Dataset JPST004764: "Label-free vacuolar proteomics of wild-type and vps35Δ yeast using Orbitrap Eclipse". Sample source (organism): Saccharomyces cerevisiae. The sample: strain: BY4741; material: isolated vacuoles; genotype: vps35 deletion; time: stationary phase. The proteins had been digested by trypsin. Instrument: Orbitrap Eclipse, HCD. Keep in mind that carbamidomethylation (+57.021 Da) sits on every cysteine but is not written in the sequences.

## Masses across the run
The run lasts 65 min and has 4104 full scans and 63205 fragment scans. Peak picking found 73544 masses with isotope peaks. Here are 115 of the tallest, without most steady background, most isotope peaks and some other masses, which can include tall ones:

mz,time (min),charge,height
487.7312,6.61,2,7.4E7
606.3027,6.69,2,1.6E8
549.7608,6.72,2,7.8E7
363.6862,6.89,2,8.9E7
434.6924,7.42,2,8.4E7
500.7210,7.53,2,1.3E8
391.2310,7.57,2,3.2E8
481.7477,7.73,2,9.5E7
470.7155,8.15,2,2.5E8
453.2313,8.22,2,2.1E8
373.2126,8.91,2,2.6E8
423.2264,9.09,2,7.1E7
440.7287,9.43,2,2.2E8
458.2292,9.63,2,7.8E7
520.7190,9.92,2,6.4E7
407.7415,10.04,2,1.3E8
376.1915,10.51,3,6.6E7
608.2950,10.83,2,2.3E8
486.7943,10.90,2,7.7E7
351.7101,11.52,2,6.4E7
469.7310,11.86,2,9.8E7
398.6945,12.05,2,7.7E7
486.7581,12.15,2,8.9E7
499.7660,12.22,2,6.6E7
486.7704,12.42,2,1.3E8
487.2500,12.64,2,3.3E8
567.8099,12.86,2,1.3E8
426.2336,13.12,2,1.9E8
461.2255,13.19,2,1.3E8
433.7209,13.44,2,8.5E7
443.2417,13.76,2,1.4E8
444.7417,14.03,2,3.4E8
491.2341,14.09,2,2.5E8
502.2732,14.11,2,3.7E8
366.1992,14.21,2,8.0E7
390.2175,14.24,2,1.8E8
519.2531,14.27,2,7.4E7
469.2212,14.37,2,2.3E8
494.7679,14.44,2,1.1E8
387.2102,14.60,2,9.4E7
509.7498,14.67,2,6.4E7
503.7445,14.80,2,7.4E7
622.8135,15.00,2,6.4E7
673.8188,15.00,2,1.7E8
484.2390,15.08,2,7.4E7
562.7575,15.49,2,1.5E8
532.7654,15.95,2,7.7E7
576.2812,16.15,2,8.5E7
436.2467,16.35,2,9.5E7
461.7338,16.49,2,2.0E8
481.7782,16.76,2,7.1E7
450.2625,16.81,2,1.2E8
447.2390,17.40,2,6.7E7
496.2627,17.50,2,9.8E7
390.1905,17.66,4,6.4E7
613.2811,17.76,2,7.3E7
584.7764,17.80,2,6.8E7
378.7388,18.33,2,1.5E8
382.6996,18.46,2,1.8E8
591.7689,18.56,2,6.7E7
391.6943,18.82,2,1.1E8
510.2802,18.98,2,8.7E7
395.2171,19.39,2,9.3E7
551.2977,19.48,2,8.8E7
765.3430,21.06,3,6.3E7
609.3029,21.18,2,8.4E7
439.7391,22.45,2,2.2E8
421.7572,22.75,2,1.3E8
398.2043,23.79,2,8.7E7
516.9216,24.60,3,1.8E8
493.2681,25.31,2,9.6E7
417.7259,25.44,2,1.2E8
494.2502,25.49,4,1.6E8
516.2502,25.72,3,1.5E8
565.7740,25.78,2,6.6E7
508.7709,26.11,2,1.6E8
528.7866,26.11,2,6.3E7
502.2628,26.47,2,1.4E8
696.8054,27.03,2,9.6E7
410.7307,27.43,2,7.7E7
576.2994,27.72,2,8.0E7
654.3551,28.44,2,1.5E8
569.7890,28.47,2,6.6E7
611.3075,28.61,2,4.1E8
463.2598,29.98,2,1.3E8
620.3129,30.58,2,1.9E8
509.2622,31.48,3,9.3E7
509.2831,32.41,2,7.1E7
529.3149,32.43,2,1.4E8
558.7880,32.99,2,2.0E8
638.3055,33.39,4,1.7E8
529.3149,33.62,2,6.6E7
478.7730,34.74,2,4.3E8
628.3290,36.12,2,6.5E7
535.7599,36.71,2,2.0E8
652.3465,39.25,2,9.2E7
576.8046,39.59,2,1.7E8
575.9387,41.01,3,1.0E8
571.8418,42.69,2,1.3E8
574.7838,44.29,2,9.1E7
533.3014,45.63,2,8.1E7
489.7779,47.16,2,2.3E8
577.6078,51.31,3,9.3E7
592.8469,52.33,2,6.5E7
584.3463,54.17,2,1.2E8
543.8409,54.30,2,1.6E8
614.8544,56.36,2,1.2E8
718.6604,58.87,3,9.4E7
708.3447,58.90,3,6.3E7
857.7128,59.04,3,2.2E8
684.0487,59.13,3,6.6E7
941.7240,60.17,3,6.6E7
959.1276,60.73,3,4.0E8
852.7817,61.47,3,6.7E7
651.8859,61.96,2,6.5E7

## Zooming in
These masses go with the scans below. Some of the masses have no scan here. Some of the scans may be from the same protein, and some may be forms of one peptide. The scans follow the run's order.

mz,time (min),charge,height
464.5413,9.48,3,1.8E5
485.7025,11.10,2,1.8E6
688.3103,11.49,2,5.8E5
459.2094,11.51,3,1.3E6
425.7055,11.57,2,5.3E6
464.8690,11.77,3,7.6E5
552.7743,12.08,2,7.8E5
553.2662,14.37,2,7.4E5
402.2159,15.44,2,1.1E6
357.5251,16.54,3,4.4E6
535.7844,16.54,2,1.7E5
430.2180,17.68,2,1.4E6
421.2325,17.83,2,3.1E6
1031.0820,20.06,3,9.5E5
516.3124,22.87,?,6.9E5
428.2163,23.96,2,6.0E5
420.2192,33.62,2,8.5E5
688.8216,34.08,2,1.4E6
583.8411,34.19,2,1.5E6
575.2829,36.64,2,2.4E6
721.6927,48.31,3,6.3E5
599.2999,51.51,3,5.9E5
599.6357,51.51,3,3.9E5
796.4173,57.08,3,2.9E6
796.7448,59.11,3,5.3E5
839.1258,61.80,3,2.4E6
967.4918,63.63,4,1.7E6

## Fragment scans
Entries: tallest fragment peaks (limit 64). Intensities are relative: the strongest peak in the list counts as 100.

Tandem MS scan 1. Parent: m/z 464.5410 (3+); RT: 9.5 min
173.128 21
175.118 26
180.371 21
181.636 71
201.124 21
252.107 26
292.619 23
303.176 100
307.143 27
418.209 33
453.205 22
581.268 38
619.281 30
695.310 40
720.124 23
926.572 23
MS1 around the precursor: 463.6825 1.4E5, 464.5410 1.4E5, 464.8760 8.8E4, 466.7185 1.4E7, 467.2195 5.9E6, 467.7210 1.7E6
Marked peaks:
  303.176 y2
  695.310 y5
  581.268 y4
  418.209 y3
  175.118 y1
  292.619 b5++
Leading candidate: M[Oxidation]NGHQLNYDQR [near certain, 99%]

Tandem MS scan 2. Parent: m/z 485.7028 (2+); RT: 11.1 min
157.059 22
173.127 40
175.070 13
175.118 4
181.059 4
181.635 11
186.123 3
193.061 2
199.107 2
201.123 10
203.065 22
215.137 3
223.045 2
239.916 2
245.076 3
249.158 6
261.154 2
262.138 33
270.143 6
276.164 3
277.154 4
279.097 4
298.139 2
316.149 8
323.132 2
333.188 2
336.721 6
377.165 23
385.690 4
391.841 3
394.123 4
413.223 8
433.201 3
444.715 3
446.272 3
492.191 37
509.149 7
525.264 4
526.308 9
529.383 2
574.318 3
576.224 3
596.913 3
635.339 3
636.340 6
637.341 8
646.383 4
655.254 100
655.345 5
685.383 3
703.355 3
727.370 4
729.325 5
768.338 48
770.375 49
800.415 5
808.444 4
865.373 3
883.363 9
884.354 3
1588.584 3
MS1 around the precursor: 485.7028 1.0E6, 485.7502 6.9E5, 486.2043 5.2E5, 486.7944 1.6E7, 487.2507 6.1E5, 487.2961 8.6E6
Marked peaks:
  655.254 y5
  768.338 y6
  492.191 y4
  262.138 y2
  377.165 y3
  203.065 b2
  175.070 a2
  883.363 y7
  316.149 b3
  509.149 internal YDDD
  249.158 internal IY-CO
  394.123 internal YDD
  279.097 internal YD
  277.154 internal IY
  576.224 b5-H2O
  298.139 b3-H2O
Leading candidate: SDIYDDDK [near certain, 99%]

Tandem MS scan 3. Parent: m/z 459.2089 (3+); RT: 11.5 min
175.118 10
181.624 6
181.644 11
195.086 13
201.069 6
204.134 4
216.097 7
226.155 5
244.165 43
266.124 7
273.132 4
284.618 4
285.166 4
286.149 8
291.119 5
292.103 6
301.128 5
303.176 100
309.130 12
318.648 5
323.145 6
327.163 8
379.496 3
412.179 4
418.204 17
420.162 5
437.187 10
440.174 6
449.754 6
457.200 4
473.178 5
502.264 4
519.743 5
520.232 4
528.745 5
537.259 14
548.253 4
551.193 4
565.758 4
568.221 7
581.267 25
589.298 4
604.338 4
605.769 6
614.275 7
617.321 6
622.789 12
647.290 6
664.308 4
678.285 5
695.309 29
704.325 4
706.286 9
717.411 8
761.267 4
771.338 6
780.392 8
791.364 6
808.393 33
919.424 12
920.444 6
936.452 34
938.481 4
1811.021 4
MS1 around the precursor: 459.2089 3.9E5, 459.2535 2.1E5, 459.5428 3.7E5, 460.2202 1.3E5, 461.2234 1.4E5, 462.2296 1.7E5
Relative to scan 1, this peptide measures about 16.00 Da lighter. Shared peaks include that scan's y1, y2, y3, y4 and y5. Shifted by that mass, divided by the ion's charge: scan 1's b5++ to 284.618.
Marked peaks:
  303.176 y2
  936.452 y7
  808.393 y6
  695.309 y5
  581.267 y4
  418.204 y3
  537.259 y8++
  195.086 internal GH
  309.130 internal NGH
  622.789 y10++
  919.424 y7-NH3
  437.187 internal NGHQ
  175.118 y1
  286.149 y2-NH3
  614.275 y10-NH3++
  266.124 internal HQ
  323.145 internal GHQ
  791.364 y6-NH3
  440.174 b4
  678.285 y5-NH3
  528.745 y8-NH3++
  412.179 a4
  284.618 b5++
  285.166 y2-H2O
Leading candidate: MNGHQLNYDQR [near certain, 99%]

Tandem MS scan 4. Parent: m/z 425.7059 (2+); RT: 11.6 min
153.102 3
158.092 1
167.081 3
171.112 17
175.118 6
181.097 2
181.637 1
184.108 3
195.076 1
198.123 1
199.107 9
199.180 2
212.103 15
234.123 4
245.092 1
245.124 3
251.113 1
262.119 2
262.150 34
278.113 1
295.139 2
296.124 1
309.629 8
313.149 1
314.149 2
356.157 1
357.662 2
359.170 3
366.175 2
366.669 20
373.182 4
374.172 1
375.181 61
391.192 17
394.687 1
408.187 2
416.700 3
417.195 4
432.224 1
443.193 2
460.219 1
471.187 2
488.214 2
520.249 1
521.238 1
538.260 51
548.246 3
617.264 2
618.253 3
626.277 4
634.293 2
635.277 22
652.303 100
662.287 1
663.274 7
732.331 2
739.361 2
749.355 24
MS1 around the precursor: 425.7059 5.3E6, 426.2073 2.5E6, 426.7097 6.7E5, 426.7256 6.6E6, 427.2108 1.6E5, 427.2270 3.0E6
Marked peaks:
  652.303 y5
  375.181 y6++
  538.260 y4
  262.150 y2
  749.355 y6
  635.277 y5-NH3
  366.669 y6-NH3++
  391.192 y3
  171.112 a2
  212.103 internal PN
  199.107 b2
  175.118 y1
  417.195 precursor-NH3++
  373.182 y3-H2O
  234.123 internal NF-CO
  184.108 internal PN-CO
  416.700 precursor-H2O++
  245.124 y2-NH3
  359.170 internal PNF
  732.331 y6-NH3
  295.139 b3-H2O
  262.119 internal NF
  181.097 b2-H2O
  488.214 internal PNFE
  443.193 b4-NH3
  634.293 y5-H2O
  366.175 y6-H2O++
  158.092 y1-NH3
  313.149 b3
  521.238 y4-NH3
  296.124 b3-NH3
  460.219 b4
  520.249 y4-H2O
  432.224 a4
Leading candidate: TPNFESR [near certain, 99%]

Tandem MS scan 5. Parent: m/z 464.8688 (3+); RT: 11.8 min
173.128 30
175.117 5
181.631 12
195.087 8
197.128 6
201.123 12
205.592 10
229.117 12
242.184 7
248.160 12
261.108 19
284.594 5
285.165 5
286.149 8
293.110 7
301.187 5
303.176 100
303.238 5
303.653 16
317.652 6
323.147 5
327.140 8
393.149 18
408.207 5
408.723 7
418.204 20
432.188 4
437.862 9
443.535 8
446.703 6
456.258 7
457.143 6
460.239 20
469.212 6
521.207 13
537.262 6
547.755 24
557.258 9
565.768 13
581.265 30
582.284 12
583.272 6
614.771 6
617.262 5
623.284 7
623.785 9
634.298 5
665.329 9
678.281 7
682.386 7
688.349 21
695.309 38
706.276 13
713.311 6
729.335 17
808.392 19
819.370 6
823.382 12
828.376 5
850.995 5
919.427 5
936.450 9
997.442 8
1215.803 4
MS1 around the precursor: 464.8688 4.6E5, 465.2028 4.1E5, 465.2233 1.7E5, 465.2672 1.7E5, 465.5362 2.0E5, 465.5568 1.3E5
Relative to scan 1, this peptide measures about 0.98 Da heavier. The peaks in common include that scan's y1, y2, y3, y4 and y5. Moved by the same mass, divided by the ion's charge: that scan's b5++ to 293.110.
Marked peaks:
  303.176 y2
  695.309 y5
  581.265 y4
  418.204 y3
  808.392 y6
  393.149 b4-CH4SO
  565.768 y9++
  521.207 b5-CH4SO
  936.450 y7
  623.785 y10++ isotope
  557.258 y9-NH3++
  443.535 precursor-CH4SO+++
  286.149 y2-NH3
  293.110 b5++
  623.284 y10++
  678.281 y5-NH3
  457.143 b4
  537.262 y8++
  614.771 y10-NH3++
  175.117 y1
  323.147 internal GHQ
  285.165 y2-H2O
  919.427 y7-NH3
  284.594 b5-NH3++
Leading candidate: M[Oxidation]N[Deamidated]GHQLNYDQR [near certain, 99%]

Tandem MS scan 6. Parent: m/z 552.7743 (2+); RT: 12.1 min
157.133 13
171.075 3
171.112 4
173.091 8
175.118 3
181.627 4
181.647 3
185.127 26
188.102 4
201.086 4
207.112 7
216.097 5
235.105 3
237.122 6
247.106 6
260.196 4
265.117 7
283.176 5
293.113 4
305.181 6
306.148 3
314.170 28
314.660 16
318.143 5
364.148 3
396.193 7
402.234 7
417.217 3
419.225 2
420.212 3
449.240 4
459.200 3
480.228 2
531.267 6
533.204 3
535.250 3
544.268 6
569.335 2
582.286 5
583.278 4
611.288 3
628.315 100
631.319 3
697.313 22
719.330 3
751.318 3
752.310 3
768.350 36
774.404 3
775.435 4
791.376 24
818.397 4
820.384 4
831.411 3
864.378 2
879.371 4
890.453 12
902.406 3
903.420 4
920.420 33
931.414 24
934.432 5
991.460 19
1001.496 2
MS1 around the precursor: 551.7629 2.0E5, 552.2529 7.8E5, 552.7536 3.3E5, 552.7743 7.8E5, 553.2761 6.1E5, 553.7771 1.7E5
Marked peaks:
  628.315 y6
  920.420 y8
  314.170 b3
  185.127 b2
  791.376 y7
  991.460 y9
  314.660 y6++
  157.133 a2
  173.091 internal AE-CO
  396.193 y7++
  265.117 internal EY-CO
  544.268 precursor-NH3++
  531.267 y5
  201.086 internal AE
  293.113 internal EY
  611.288 y6-NH3
  417.217 y4
  175.118 y1
  306.148 y6-NH3++
  364.148 internal AEY
  902.406 y8-H2O
Leading candidate: IAEYPNGQGR [near certain, 99%]

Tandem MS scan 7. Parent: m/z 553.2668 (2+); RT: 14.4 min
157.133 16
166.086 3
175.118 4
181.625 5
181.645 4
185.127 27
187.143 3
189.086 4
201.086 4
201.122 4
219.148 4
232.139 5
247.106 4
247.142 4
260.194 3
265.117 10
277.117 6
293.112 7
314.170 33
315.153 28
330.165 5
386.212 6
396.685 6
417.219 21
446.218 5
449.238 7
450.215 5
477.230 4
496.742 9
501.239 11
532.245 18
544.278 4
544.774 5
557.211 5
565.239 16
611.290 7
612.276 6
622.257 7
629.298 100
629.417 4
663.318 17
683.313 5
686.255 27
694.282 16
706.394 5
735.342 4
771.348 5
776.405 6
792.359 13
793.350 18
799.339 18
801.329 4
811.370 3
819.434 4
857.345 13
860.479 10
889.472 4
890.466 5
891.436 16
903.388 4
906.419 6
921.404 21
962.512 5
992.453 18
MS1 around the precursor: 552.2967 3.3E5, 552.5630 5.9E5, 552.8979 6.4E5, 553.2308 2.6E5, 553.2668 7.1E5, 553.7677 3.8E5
Compared with scan 6, this peptide measures about 0.98 Da heavier. The peaks in common include that scan's b2, b3, y1 and y4. Moved by the same mass, divided by the ion's charge: that scan's y5 to 532.245, y6 to 629.298, y6++ to 315.153, y7 to 792.359, y7++ to 396.685.
Marked peaks:
  629.298 y6
  314.170 b3
  315.153 y6++
  185.127 b2
  417.219 y4
  921.404 y8
  532.245 y5
  157.133 a2
  792.359 y7
  265.117 internal EY-CO
  293.112 internal EY
  449.238 a4
  612.276 y6-NH3
  396.685 y7++
  232.139 y2
  175.118 y1
  201.086 internal AE
  477.230 b4
  903.388 y8-H2O
Leading candidate: IAEYPN[Deamidated]GQGR [near certain, 99%]

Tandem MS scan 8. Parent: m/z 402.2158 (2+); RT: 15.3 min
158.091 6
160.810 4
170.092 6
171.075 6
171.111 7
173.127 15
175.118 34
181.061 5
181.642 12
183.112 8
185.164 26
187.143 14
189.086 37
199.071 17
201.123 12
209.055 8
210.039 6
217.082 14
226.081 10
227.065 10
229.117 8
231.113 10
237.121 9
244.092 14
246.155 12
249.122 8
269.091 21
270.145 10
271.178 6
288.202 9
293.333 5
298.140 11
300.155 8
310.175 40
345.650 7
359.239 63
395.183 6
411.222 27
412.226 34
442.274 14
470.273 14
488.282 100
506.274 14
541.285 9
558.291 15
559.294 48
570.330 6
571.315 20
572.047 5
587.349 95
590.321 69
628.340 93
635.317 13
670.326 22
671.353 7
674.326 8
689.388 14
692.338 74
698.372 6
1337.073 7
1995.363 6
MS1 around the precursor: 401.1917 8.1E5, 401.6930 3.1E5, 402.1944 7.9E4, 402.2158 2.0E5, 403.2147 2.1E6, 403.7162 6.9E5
Marked peaks:
  488.282 y4
  587.349 y5
  359.239 y3
  189.086 a2
  175.118 y1
  199.071 b2-H2O
  470.273 y4-H2O
  217.082 b2
  298.140 b3-H2O
  288.202 y2
  158.091 y1-NH3
  271.178 y2-NH3
Leading candidate: DTVEALR [near certain, 99%]
Another precursor seems to contribute: LGEM[Oxidation]IAR/2 at m/z 403.21, with b2 171.111, y2 246.155, b3 300.155, y4 506.274, y5 635.317, y6 692.338

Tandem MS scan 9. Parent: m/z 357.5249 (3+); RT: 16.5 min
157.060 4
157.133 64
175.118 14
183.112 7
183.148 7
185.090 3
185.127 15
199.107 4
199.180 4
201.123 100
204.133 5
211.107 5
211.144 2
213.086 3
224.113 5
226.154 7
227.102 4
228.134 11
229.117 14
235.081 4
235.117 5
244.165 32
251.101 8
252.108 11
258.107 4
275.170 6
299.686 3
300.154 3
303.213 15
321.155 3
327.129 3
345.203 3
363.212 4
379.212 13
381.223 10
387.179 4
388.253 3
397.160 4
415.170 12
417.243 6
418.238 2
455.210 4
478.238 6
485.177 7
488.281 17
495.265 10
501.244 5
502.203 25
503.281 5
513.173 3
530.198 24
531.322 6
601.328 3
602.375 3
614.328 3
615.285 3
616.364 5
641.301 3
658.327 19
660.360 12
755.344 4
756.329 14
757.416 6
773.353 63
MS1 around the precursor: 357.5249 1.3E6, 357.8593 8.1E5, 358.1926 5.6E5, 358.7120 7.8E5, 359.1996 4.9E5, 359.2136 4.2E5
Marked peaks:
  157.133 a2
  773.353 y6
  244.165 y2
  530.198 internal DYNH
  658.327 y5
  185.127 b2
  756.329 y6-NH3
  415.170 internal YNH
  381.223 y3
  495.265 y4
  226.154 y2-H2O
  478.238 y4-NH3
  363.212 y3-H2O
  387.179 y6++
  755.344 y6-H2O
  321.155 y5-NH3++
  641.301 y5-NH3
  300.154 internal AID
Leading candidate: LAIDYNHPK [near certain, 99%]

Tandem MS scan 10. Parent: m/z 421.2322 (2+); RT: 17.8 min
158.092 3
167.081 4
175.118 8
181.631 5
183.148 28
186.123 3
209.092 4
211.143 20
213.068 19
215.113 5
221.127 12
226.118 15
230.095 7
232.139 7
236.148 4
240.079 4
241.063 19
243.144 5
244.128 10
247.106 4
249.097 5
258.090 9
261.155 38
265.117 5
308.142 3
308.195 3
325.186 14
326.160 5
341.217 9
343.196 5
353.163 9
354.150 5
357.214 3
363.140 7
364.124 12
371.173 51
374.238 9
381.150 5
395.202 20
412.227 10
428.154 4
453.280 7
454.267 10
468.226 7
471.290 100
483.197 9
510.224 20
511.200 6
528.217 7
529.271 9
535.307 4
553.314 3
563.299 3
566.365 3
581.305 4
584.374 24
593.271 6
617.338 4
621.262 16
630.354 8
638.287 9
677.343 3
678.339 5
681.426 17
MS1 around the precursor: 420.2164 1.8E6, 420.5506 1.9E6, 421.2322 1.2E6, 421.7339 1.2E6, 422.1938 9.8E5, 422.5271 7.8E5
Marked peaks:
  471.290 y4
  371.173 b3
  261.155 y2
  183.148 internal PL-CO
  584.374 y5
  211.143 internal PL
  681.426 y6
  325.186 internal PLN
  412.227 precursor-H2O++
  244.128 y2-NH3
  454.267 y4-NH3
  258.090 b2
  374.238 y3
  341.217 y6++
  353.163 b3-H2O
  453.280 y4-H2O
  230.095 a2
  468.226 b4
  243.144 y2-H2O
  240.079 b2-H2O
  581.305 b5
  236.148 y4++
  553.314 a5
  677.343 b6-H2O
  308.195 internal PLP
  563.299 b5-H2O
  357.214 y3-NH3
Leading candidate: CPLPLNK [near certain, 99%]

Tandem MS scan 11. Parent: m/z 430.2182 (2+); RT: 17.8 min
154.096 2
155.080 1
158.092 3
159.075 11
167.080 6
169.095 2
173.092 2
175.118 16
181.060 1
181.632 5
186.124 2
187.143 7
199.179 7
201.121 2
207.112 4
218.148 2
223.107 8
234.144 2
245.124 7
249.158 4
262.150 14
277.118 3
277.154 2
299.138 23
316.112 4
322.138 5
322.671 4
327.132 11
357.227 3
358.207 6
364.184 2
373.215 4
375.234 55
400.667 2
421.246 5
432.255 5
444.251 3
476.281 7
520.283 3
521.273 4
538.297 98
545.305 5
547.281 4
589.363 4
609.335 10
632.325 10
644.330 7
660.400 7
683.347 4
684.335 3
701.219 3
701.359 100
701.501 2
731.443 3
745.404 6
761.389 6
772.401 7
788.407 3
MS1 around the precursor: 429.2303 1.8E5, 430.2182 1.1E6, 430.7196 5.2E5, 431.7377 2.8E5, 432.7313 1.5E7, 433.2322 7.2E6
Marked peaks:
  701.359 y5
  538.297 y4
  375.234 y3
  299.138 internal YY-CO
  175.118 y1
  262.150 y2
  327.132 internal YY
  159.075 b2
  245.124 y2-NH3
  772.401 y6
  358.207 y3-NH3
  322.138 b3
  521.273 y4-NH3
  249.158 internal YL-CO
  683.347 y5-H2O
  684.335 y5-NH3
  357.227 y3-H2O
  158.092 y1-NH3
  520.283 y4-H2O
  201.121 internal LS
  277.154 internal YL
  364.184 internal YLS
Leading candidate: SAYYLSR [near certain, 99%]
Another precursor seems to contribute: QAALTSLR/2 at m/z 430.25, with y4 476.281, y5 589.363, y6 660.400, y7 731.443

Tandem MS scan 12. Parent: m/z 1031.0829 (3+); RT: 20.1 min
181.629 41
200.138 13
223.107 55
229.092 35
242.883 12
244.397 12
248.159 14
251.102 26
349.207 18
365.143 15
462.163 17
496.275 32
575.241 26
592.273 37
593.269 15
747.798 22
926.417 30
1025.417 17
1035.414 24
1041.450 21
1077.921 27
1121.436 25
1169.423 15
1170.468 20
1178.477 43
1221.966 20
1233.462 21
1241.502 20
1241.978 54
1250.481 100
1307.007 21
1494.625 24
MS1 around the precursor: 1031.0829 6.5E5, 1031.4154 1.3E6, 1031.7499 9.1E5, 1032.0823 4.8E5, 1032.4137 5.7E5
Marked peaks:
  1250.481 y23++
  223.107 a2
  1241.978 y23-NH3++
  592.273 b5
  229.092 internal NN
  496.275 y4
  926.417 y8
  1077.921 y19++
  575.241 b5-NH3
  251.102 b2
  1121.436 y20++
  747.798 y13++
  1041.450 y9
  1221.966 y22++
  349.207 y3
  462.163 b4-NH3
  1025.417 precursor-NH3+++
  365.143 b3
  248.159 y2
Leading candidate: SYNNLGSNSSTNENDSNDHDSNNDFTTK [near certain, 99%]

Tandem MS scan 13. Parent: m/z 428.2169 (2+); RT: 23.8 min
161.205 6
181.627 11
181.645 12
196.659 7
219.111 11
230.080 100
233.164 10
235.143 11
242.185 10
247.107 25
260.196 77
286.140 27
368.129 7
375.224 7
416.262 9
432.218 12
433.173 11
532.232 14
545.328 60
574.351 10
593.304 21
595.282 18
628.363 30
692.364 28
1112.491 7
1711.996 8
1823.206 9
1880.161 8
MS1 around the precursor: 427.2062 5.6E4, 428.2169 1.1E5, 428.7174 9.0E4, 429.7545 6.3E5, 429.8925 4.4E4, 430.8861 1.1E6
Marked peaks:
  260.196 y2
  545.328 y5
  628.363 y6-CH4SO
  692.364 y6
  286.140 internal GID
  247.107 b2-CH4SO
  433.173 internal M[Oxidation]GID
  242.185 y2-H2O
  368.129 b3
  375.224 y3
Leading candidate: YM[Oxidation]GIDLK [near certain, 99%]

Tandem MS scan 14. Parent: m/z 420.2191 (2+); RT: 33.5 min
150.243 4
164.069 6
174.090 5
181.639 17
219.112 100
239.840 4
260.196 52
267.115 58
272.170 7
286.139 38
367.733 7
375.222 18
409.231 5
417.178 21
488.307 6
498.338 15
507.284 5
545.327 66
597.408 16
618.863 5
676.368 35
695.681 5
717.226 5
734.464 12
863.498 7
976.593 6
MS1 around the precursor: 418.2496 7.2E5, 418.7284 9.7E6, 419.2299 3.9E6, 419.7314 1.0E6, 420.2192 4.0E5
Compared with scan 13, this peptide measures about 16.00 Da lighter. Shared peaks include that scan's y2, y3 and y5. Shifted by that mass: that scan's y6 to 676.368.
Marked peaks:
  545.327 y5
  267.115 a2
  260.196 y2
  286.139 internal GID
  676.368 y6
  417.178 internal MGID
  375.222 y3
  488.307 y4
Leading candidate: YMGIDLK [near certain, 99%]

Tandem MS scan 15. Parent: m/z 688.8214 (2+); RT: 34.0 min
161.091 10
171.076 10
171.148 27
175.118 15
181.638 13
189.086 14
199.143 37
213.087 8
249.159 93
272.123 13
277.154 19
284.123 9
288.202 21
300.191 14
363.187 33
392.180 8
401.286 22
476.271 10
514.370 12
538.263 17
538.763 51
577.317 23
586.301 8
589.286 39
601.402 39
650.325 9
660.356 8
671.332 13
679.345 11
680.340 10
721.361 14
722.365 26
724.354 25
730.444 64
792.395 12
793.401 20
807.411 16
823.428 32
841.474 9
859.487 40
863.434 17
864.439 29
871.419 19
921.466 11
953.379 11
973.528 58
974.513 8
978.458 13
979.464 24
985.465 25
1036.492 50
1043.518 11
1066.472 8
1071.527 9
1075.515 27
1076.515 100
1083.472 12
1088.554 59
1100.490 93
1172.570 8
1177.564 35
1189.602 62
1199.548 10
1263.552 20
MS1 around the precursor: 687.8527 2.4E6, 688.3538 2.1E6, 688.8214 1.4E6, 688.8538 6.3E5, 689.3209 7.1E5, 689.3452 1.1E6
Marked peaks:
  249.159 a2
  1100.490 y9
  1036.492 y9-CH4SO
  363.187 y3
  985.465 y8
  724.354 y6
  577.317 y5
  1263.552 y10
  277.154 b2
  871.419 y7
  1083.472 b9-H2O
  921.466 y8-CH4SO
  476.271 y4
  1199.548 y10-CH4SO
  660.356 y6-CH4SO
  392.180 b3
Leading candidate: LYDNFM[Oxidation]TISEK [near certain, 99%]
Another precursor seems to contribute: STTDNEESLLLR/2 at m/z 689.34, with y1 175.118, b2 189.086, y2 288.202, y3 401.286, y4 514.370, y5 601.402, y6 730.444, y7 859.487, y8 973.528, y9 1088.554, y10 1189.602

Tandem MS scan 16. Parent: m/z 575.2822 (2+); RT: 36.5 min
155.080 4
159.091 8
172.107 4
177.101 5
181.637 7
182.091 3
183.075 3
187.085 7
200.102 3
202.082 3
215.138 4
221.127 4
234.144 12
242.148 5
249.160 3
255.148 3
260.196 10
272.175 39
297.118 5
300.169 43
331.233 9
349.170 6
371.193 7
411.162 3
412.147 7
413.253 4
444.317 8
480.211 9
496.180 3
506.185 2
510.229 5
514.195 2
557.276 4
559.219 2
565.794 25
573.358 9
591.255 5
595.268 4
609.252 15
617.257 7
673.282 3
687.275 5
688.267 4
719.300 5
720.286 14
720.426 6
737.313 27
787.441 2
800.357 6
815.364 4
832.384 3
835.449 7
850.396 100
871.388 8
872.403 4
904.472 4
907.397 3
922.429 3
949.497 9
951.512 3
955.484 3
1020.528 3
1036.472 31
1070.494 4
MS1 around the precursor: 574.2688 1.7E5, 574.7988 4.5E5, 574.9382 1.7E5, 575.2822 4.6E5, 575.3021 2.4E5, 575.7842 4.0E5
Marked peaks:
  850.396 y7
  300.169 b2
  272.175 a2
  1036.472 y8
  737.313 y6
  609.252 y5
  720.286 y6-NH3
  234.144 y2
  480.211 y4
  159.091 imm. W
  371.193 internal LQE
  349.170 y3
  242.148 internal LQ
  719.300 y6-H2O
  510.229 y8-NH3++
  413.253 b3
  832.384 y7-H2O
Leading candidate: IWLQEMDSK [near certain, 99%]
Another precursor seems to contribute: QANDFEIALK/2 at m/z 574.80, with b2 200.102, y2 260.196, y3 331.233, y4 444.317, y5 573.358, y6 720.426, y7 835.449, y8 949.497, y9 1020.528

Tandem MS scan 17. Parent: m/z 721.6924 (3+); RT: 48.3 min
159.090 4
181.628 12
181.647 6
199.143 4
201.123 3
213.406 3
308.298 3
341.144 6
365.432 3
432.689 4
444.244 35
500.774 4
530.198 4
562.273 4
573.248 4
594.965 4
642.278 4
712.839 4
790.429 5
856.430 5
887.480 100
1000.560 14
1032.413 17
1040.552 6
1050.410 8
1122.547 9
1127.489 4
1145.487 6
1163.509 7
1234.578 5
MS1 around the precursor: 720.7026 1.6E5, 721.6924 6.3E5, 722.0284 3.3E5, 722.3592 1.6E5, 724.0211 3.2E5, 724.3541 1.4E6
Marked peaks:
  887.480 y8
  444.244 y8++
  1032.413 b11-H2O
  1000.560 y9
  1050.410 b11
  1163.509 b12
  1145.487 b12-H2O
  341.144 internal PEN
  790.429 y7
  642.278 b7-H2O
  573.248 b6
  201.123 internal SL
Leading candidate: EGESLGSSSESLLPENISTVK [very likely, 90%]

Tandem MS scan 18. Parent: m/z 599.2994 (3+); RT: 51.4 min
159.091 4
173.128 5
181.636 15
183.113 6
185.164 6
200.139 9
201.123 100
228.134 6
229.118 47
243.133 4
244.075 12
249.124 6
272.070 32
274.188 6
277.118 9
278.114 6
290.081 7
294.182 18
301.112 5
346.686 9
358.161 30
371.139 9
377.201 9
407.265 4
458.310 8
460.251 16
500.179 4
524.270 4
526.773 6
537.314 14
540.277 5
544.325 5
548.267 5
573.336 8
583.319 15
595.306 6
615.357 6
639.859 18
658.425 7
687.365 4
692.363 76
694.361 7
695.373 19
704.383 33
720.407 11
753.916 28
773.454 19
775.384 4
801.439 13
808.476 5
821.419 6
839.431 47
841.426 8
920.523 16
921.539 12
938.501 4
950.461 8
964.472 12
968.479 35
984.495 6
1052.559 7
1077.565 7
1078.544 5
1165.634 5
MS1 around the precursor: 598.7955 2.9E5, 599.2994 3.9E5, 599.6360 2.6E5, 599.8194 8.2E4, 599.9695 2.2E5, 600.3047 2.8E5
Marked peaks:
  704.383 y11++
  272.070 b2-H2O
  753.916 y12++
  695.373 y11-H2O++
  639.859 y10++
  294.182 y2
  583.319 y9++
  801.439 y6
  371.139 b3-H2O
  290.081 b2
  615.357 y5
  526.773 y8++
  1165.634 y9
  544.325 y4
  407.265 y3
  500.179 b4-H2O
  938.501 y7
  159.091 imm. W
Leading candidate: ECVELLNHWAHLFK [near certain, 99%]

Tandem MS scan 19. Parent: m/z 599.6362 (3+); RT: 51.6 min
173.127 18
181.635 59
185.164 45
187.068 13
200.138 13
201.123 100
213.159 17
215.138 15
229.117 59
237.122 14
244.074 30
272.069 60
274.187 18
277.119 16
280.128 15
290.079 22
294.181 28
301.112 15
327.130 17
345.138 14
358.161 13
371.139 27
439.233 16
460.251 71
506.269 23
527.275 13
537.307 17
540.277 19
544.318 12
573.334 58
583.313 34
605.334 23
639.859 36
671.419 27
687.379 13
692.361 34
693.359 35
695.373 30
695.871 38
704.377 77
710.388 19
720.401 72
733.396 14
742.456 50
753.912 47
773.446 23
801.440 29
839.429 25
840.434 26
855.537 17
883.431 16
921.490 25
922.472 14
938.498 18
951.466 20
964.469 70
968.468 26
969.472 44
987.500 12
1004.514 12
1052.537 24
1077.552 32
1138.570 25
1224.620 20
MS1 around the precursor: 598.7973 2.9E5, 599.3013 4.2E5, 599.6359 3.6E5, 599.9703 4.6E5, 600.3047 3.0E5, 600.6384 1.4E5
Marked peaks:
  704.377 y11++
  272.069 b2-H2O
  753.912 y12++
  695.871 y11-NH3++
  639.859 y10++
  583.313 y9++
  695.373 y11-H2O++
  801.440 y6
  294.181 y2
  371.139 b3-H2O
  1052.537 y8
  290.079 b2
  938.498 y7
  544.318 y4
Leading candidate: ECVELLNHWAHLFK selected as M+1 [near certain, 99%]

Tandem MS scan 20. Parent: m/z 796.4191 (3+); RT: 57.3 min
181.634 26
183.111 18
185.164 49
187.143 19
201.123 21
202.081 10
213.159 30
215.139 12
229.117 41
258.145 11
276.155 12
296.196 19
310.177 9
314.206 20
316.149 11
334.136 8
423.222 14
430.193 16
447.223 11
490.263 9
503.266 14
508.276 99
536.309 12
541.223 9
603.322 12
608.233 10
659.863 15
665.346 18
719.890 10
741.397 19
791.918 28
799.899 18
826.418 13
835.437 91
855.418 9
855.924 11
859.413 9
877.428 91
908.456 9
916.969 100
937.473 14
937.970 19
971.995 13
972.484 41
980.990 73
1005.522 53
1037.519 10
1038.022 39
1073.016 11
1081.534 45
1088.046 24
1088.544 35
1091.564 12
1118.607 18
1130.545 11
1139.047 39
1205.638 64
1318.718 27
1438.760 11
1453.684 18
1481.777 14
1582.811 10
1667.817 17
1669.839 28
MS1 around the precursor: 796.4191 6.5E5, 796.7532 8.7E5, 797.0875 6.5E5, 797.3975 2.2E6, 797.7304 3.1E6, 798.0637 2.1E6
Marked peaks:
  508.276 y4
  980.990 y16++
  185.164 a2
  972.484 y16-NH3++
  1088.544 y18++ isotope
  213.159 b2
  1088.046 y18++
  314.206 b3
  296.196 b3-H2O
  937.970 y15++ isotope
  799.899 y13++
  937.473 y15++
  1091.564 y9
  855.924 y14-NH3++ isotope
  1438.760 y12
  1037.519 y17++
  719.890 y12++
  310.177 y2
  490.263 y4-H2O
  855.418 y14-NH3++
Leading candidate: VLTLSFQCPLHNQDLIPTYK [very likely, 90%]
Another precursor seems to contribute: LDSNQYSTYLSIKPDELFEK/3 at m/z 797.40, with b2 229.117, y2 276.155, b3 316.149, y3 423.222, b4 430.193, y4 536.309, y5 665.346, y7 877.428, y8 1005.522, y9 1118.607, y10 1205.638, y11 1318.718, y12 1481.777

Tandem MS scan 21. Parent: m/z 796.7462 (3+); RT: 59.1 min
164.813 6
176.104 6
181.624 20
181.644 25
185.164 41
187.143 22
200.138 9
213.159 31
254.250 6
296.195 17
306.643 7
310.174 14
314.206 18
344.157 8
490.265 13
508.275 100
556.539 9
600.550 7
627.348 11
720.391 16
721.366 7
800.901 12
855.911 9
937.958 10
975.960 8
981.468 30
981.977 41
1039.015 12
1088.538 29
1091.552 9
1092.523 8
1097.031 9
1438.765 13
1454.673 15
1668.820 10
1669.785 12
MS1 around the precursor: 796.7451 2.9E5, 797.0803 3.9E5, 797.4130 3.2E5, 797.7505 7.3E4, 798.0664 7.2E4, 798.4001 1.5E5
Against scan 20, the neutral mass is about 0.98 Da heavier. Shared peaks include scan 20's b2, b3, y2, y4, y9 and y12. Shifted by that mass, divided by the ion's charge: scan 20's y15++ to 937.958, y16++ to 981.468, y18++ to 1088.538.
Marked peaks:
  508.275 y4
  981.977 y16++ isotope
  185.164 a2
  213.159 b2
  981.468 y16++
  1088.538 y18++
  314.206 b3
  296.195 b3-H2O
  310.174 y2
  1438.765 y12
  490.265 y4-H2O
  937.958 y15++
  855.911 y14-NH3++
  1091.552 y9
Leading candidate: VLTLSFQ[Deamidated]CPLHNQDLIPTYK [very likely, 85%]; alternatively something else [long shot, 15%]

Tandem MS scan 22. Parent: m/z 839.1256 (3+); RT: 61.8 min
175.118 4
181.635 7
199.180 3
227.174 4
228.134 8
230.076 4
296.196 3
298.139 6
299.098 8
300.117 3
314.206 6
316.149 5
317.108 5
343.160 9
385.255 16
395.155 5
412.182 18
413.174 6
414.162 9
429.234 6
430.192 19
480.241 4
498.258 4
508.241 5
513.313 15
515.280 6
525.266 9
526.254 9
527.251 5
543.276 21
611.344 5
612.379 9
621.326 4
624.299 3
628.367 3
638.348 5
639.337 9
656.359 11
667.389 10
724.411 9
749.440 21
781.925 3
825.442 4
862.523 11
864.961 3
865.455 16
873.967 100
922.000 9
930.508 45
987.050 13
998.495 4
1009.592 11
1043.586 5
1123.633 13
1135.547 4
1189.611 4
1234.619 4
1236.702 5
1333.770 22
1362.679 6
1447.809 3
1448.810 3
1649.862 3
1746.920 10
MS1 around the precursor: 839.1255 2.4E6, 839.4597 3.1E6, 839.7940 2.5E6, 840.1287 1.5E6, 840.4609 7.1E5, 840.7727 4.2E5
Marked peaks:
  873.967 y15++
  930.508 y16++
  1333.770 y11
  543.276 b5
  749.440 y6
  430.192 b4
  412.182 b4-H2O
  865.455 y15-NH3++
  385.255 y3
  513.313 y4
  987.050 y17++
  1123.633 y9
  862.523 y7
  656.359 b6
  1009.592 y8
  1746.920 y15
  667.389 y11++
  922.000 y16-NH3++
  414.162 internal PSDN
  343.160 b3
  612.379 y5
  525.266 b5-H2O
  526.254 b5-NH3
  639.337 b6-NH3
  724.411 y12++
  299.098 internal NDS-H2O
  228.134 b2
  314.206 internal SLI
  298.139 internal DSL-H2O
  429.234 internal DSLI
  515.280 a5
  638.348 b6-H2O
  317.108 internal NDS
  316.149 internal DSL
  1043.586 y18++
  227.174 internal LI
  825.442 y14++
  175.118 y1
  230.076 internal ND
  1448.810 y12 isotope
  199.180 internal LI-CO
  781.925 y13++
  624.299 internal PSDNPL
  628.367 a6
  296.196 internal SLI-H2O
  300.117 internal PSD
  1649.862 y14
  864.961 y15-H2O++
  1447.809 y12
Leading candidate: INDSLILPSDNPLNFLHVQPLR [near certain, 99%]

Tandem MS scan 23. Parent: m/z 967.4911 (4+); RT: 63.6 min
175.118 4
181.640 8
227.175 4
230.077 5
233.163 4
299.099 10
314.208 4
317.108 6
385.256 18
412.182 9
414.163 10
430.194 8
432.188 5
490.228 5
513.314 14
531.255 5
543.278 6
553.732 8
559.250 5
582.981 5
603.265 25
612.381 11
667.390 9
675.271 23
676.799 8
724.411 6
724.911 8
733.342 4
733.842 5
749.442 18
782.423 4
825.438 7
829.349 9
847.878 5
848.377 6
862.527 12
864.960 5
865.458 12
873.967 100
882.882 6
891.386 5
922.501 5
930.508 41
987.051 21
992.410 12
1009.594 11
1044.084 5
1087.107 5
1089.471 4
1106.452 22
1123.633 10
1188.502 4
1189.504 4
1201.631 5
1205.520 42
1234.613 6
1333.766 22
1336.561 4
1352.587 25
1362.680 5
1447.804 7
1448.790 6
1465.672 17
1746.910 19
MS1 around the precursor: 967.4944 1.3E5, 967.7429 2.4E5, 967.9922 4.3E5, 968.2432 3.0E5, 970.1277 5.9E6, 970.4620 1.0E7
Marked peaks:
  873.967 y15++
  1205.520 b12
  930.508 y16++
  1352.587 b13
  675.271 b7
  1333.766 y11
  1106.452 b11
  987.051 y17++
  1746.910 y15
  749.442 y6
  385.256 y3
  1465.672 b14
  513.314 y4
  862.527 y7
  865.458 y15-NH3++
  992.410 b10
  612.381 y5
  1009.594 y8
  299.099 internal NDS-H2O
  414.163 internal PSDN
  1123.633 y9
  667.390 y11++
  829.349 b9
  430.194 internal INDS
  724.911 y12++ isotope
  1447.804 y12
  825.438 y14++
  724.411 y12++
  317.108 internal NDS
  490.228 internal FIND
  864.960 y15-H2O++
  230.077 internal ND
  1087.107 y19++
  432.188 internal NPGY
  582.981 y15+++
  531.255 internal PGYNV
  1189.504 b12-NH3 isotope
  1188.502 b12-NH3
  175.118 y1
  314.208 internal SLI
  227.175 internal LI
Leading candidate: PYGEGGNPGYNVFINDSLILPSDNPLNFLHVQPLR [toss-up, 40%]; alternatively YPGEGGNPGYNVFINDSLILPSDNPLNFLHVQPLR [long shot, 35%]; alternatively something else [long shot, 25%]
These differ by one swap of neighbours.

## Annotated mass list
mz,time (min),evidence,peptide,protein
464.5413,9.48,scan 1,M[Oxidation]NGHQLNYDQR,YMR160W
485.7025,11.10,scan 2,SDIYDDDK,YMR160W
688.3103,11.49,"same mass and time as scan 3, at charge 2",MNGHQLNYDQR,YMR160W
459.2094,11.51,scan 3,MNGHQLNYDQR,YMR160W
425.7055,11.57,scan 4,TPNFESR,YMR160W
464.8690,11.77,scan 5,M[Oxidation]N[Deamidated]GHQLNYDQR,YMR160W
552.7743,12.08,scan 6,IAEYPNGQGR,YMR160W
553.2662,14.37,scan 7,IAEYPN[Deamidated]GQGR,YMR160W
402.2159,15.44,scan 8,DTVEALR,YMR160W
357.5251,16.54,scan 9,LAIDYNHPK,YMR160W
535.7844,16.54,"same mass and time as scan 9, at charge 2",LAIDYNHPK,YMR160W
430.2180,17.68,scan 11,SAYYLSR,YMR160W
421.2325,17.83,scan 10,CPLPLNK,YMR160W
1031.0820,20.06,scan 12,SYNNLGSNSSTNENDSNDHDSNNDFTTK,YMR160W
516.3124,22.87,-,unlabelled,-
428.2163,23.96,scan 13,YM[Oxidation]GIDLK,YMR160W
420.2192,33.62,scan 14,YMGIDLK,YMR160W
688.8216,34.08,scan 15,LYDNFM[Oxidation]TISEK,YMR160W
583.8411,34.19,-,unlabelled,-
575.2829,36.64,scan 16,IWLQEMDSK,YMR160W
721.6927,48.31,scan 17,EGESLGSSSESLLPENISTVK,YMR160W
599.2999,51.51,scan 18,ECVELLNHWAHLFK,YMR160W
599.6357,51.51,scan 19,ECVELLNHWAHLFK selected as M+1,YMR160W
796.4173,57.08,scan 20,VLTLSFQCPLHNQDLIPTYK,YMR160W
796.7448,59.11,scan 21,VLTLSFQ[Deamidated]CPLHNQDLIPTYK,YMR160W
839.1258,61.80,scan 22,INDSLILPSDNPLNFLHVQPLR,YMR160W
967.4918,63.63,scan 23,PYGEGGNPGYNVFINDSLILPSDNPLNFLHVQPLR (only a guess),-

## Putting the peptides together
- Scans 1, 2, 3, 4, 5, 6, 7, 8, 9, 10, 11, 12, 13, 14, 15, 16, 17, 18, 19, 20, 21 and 22: 16 peptides of Uncharacterized protein YMR160W (YMR160W, Q03823). These scans cover residues 57-66, 172-178, 192-213, 270-276, 290-323, 387-414, 474-493, 504-510, 534-540, 603-611, 614-645, 666-673 and 765-771 of its 816 residues.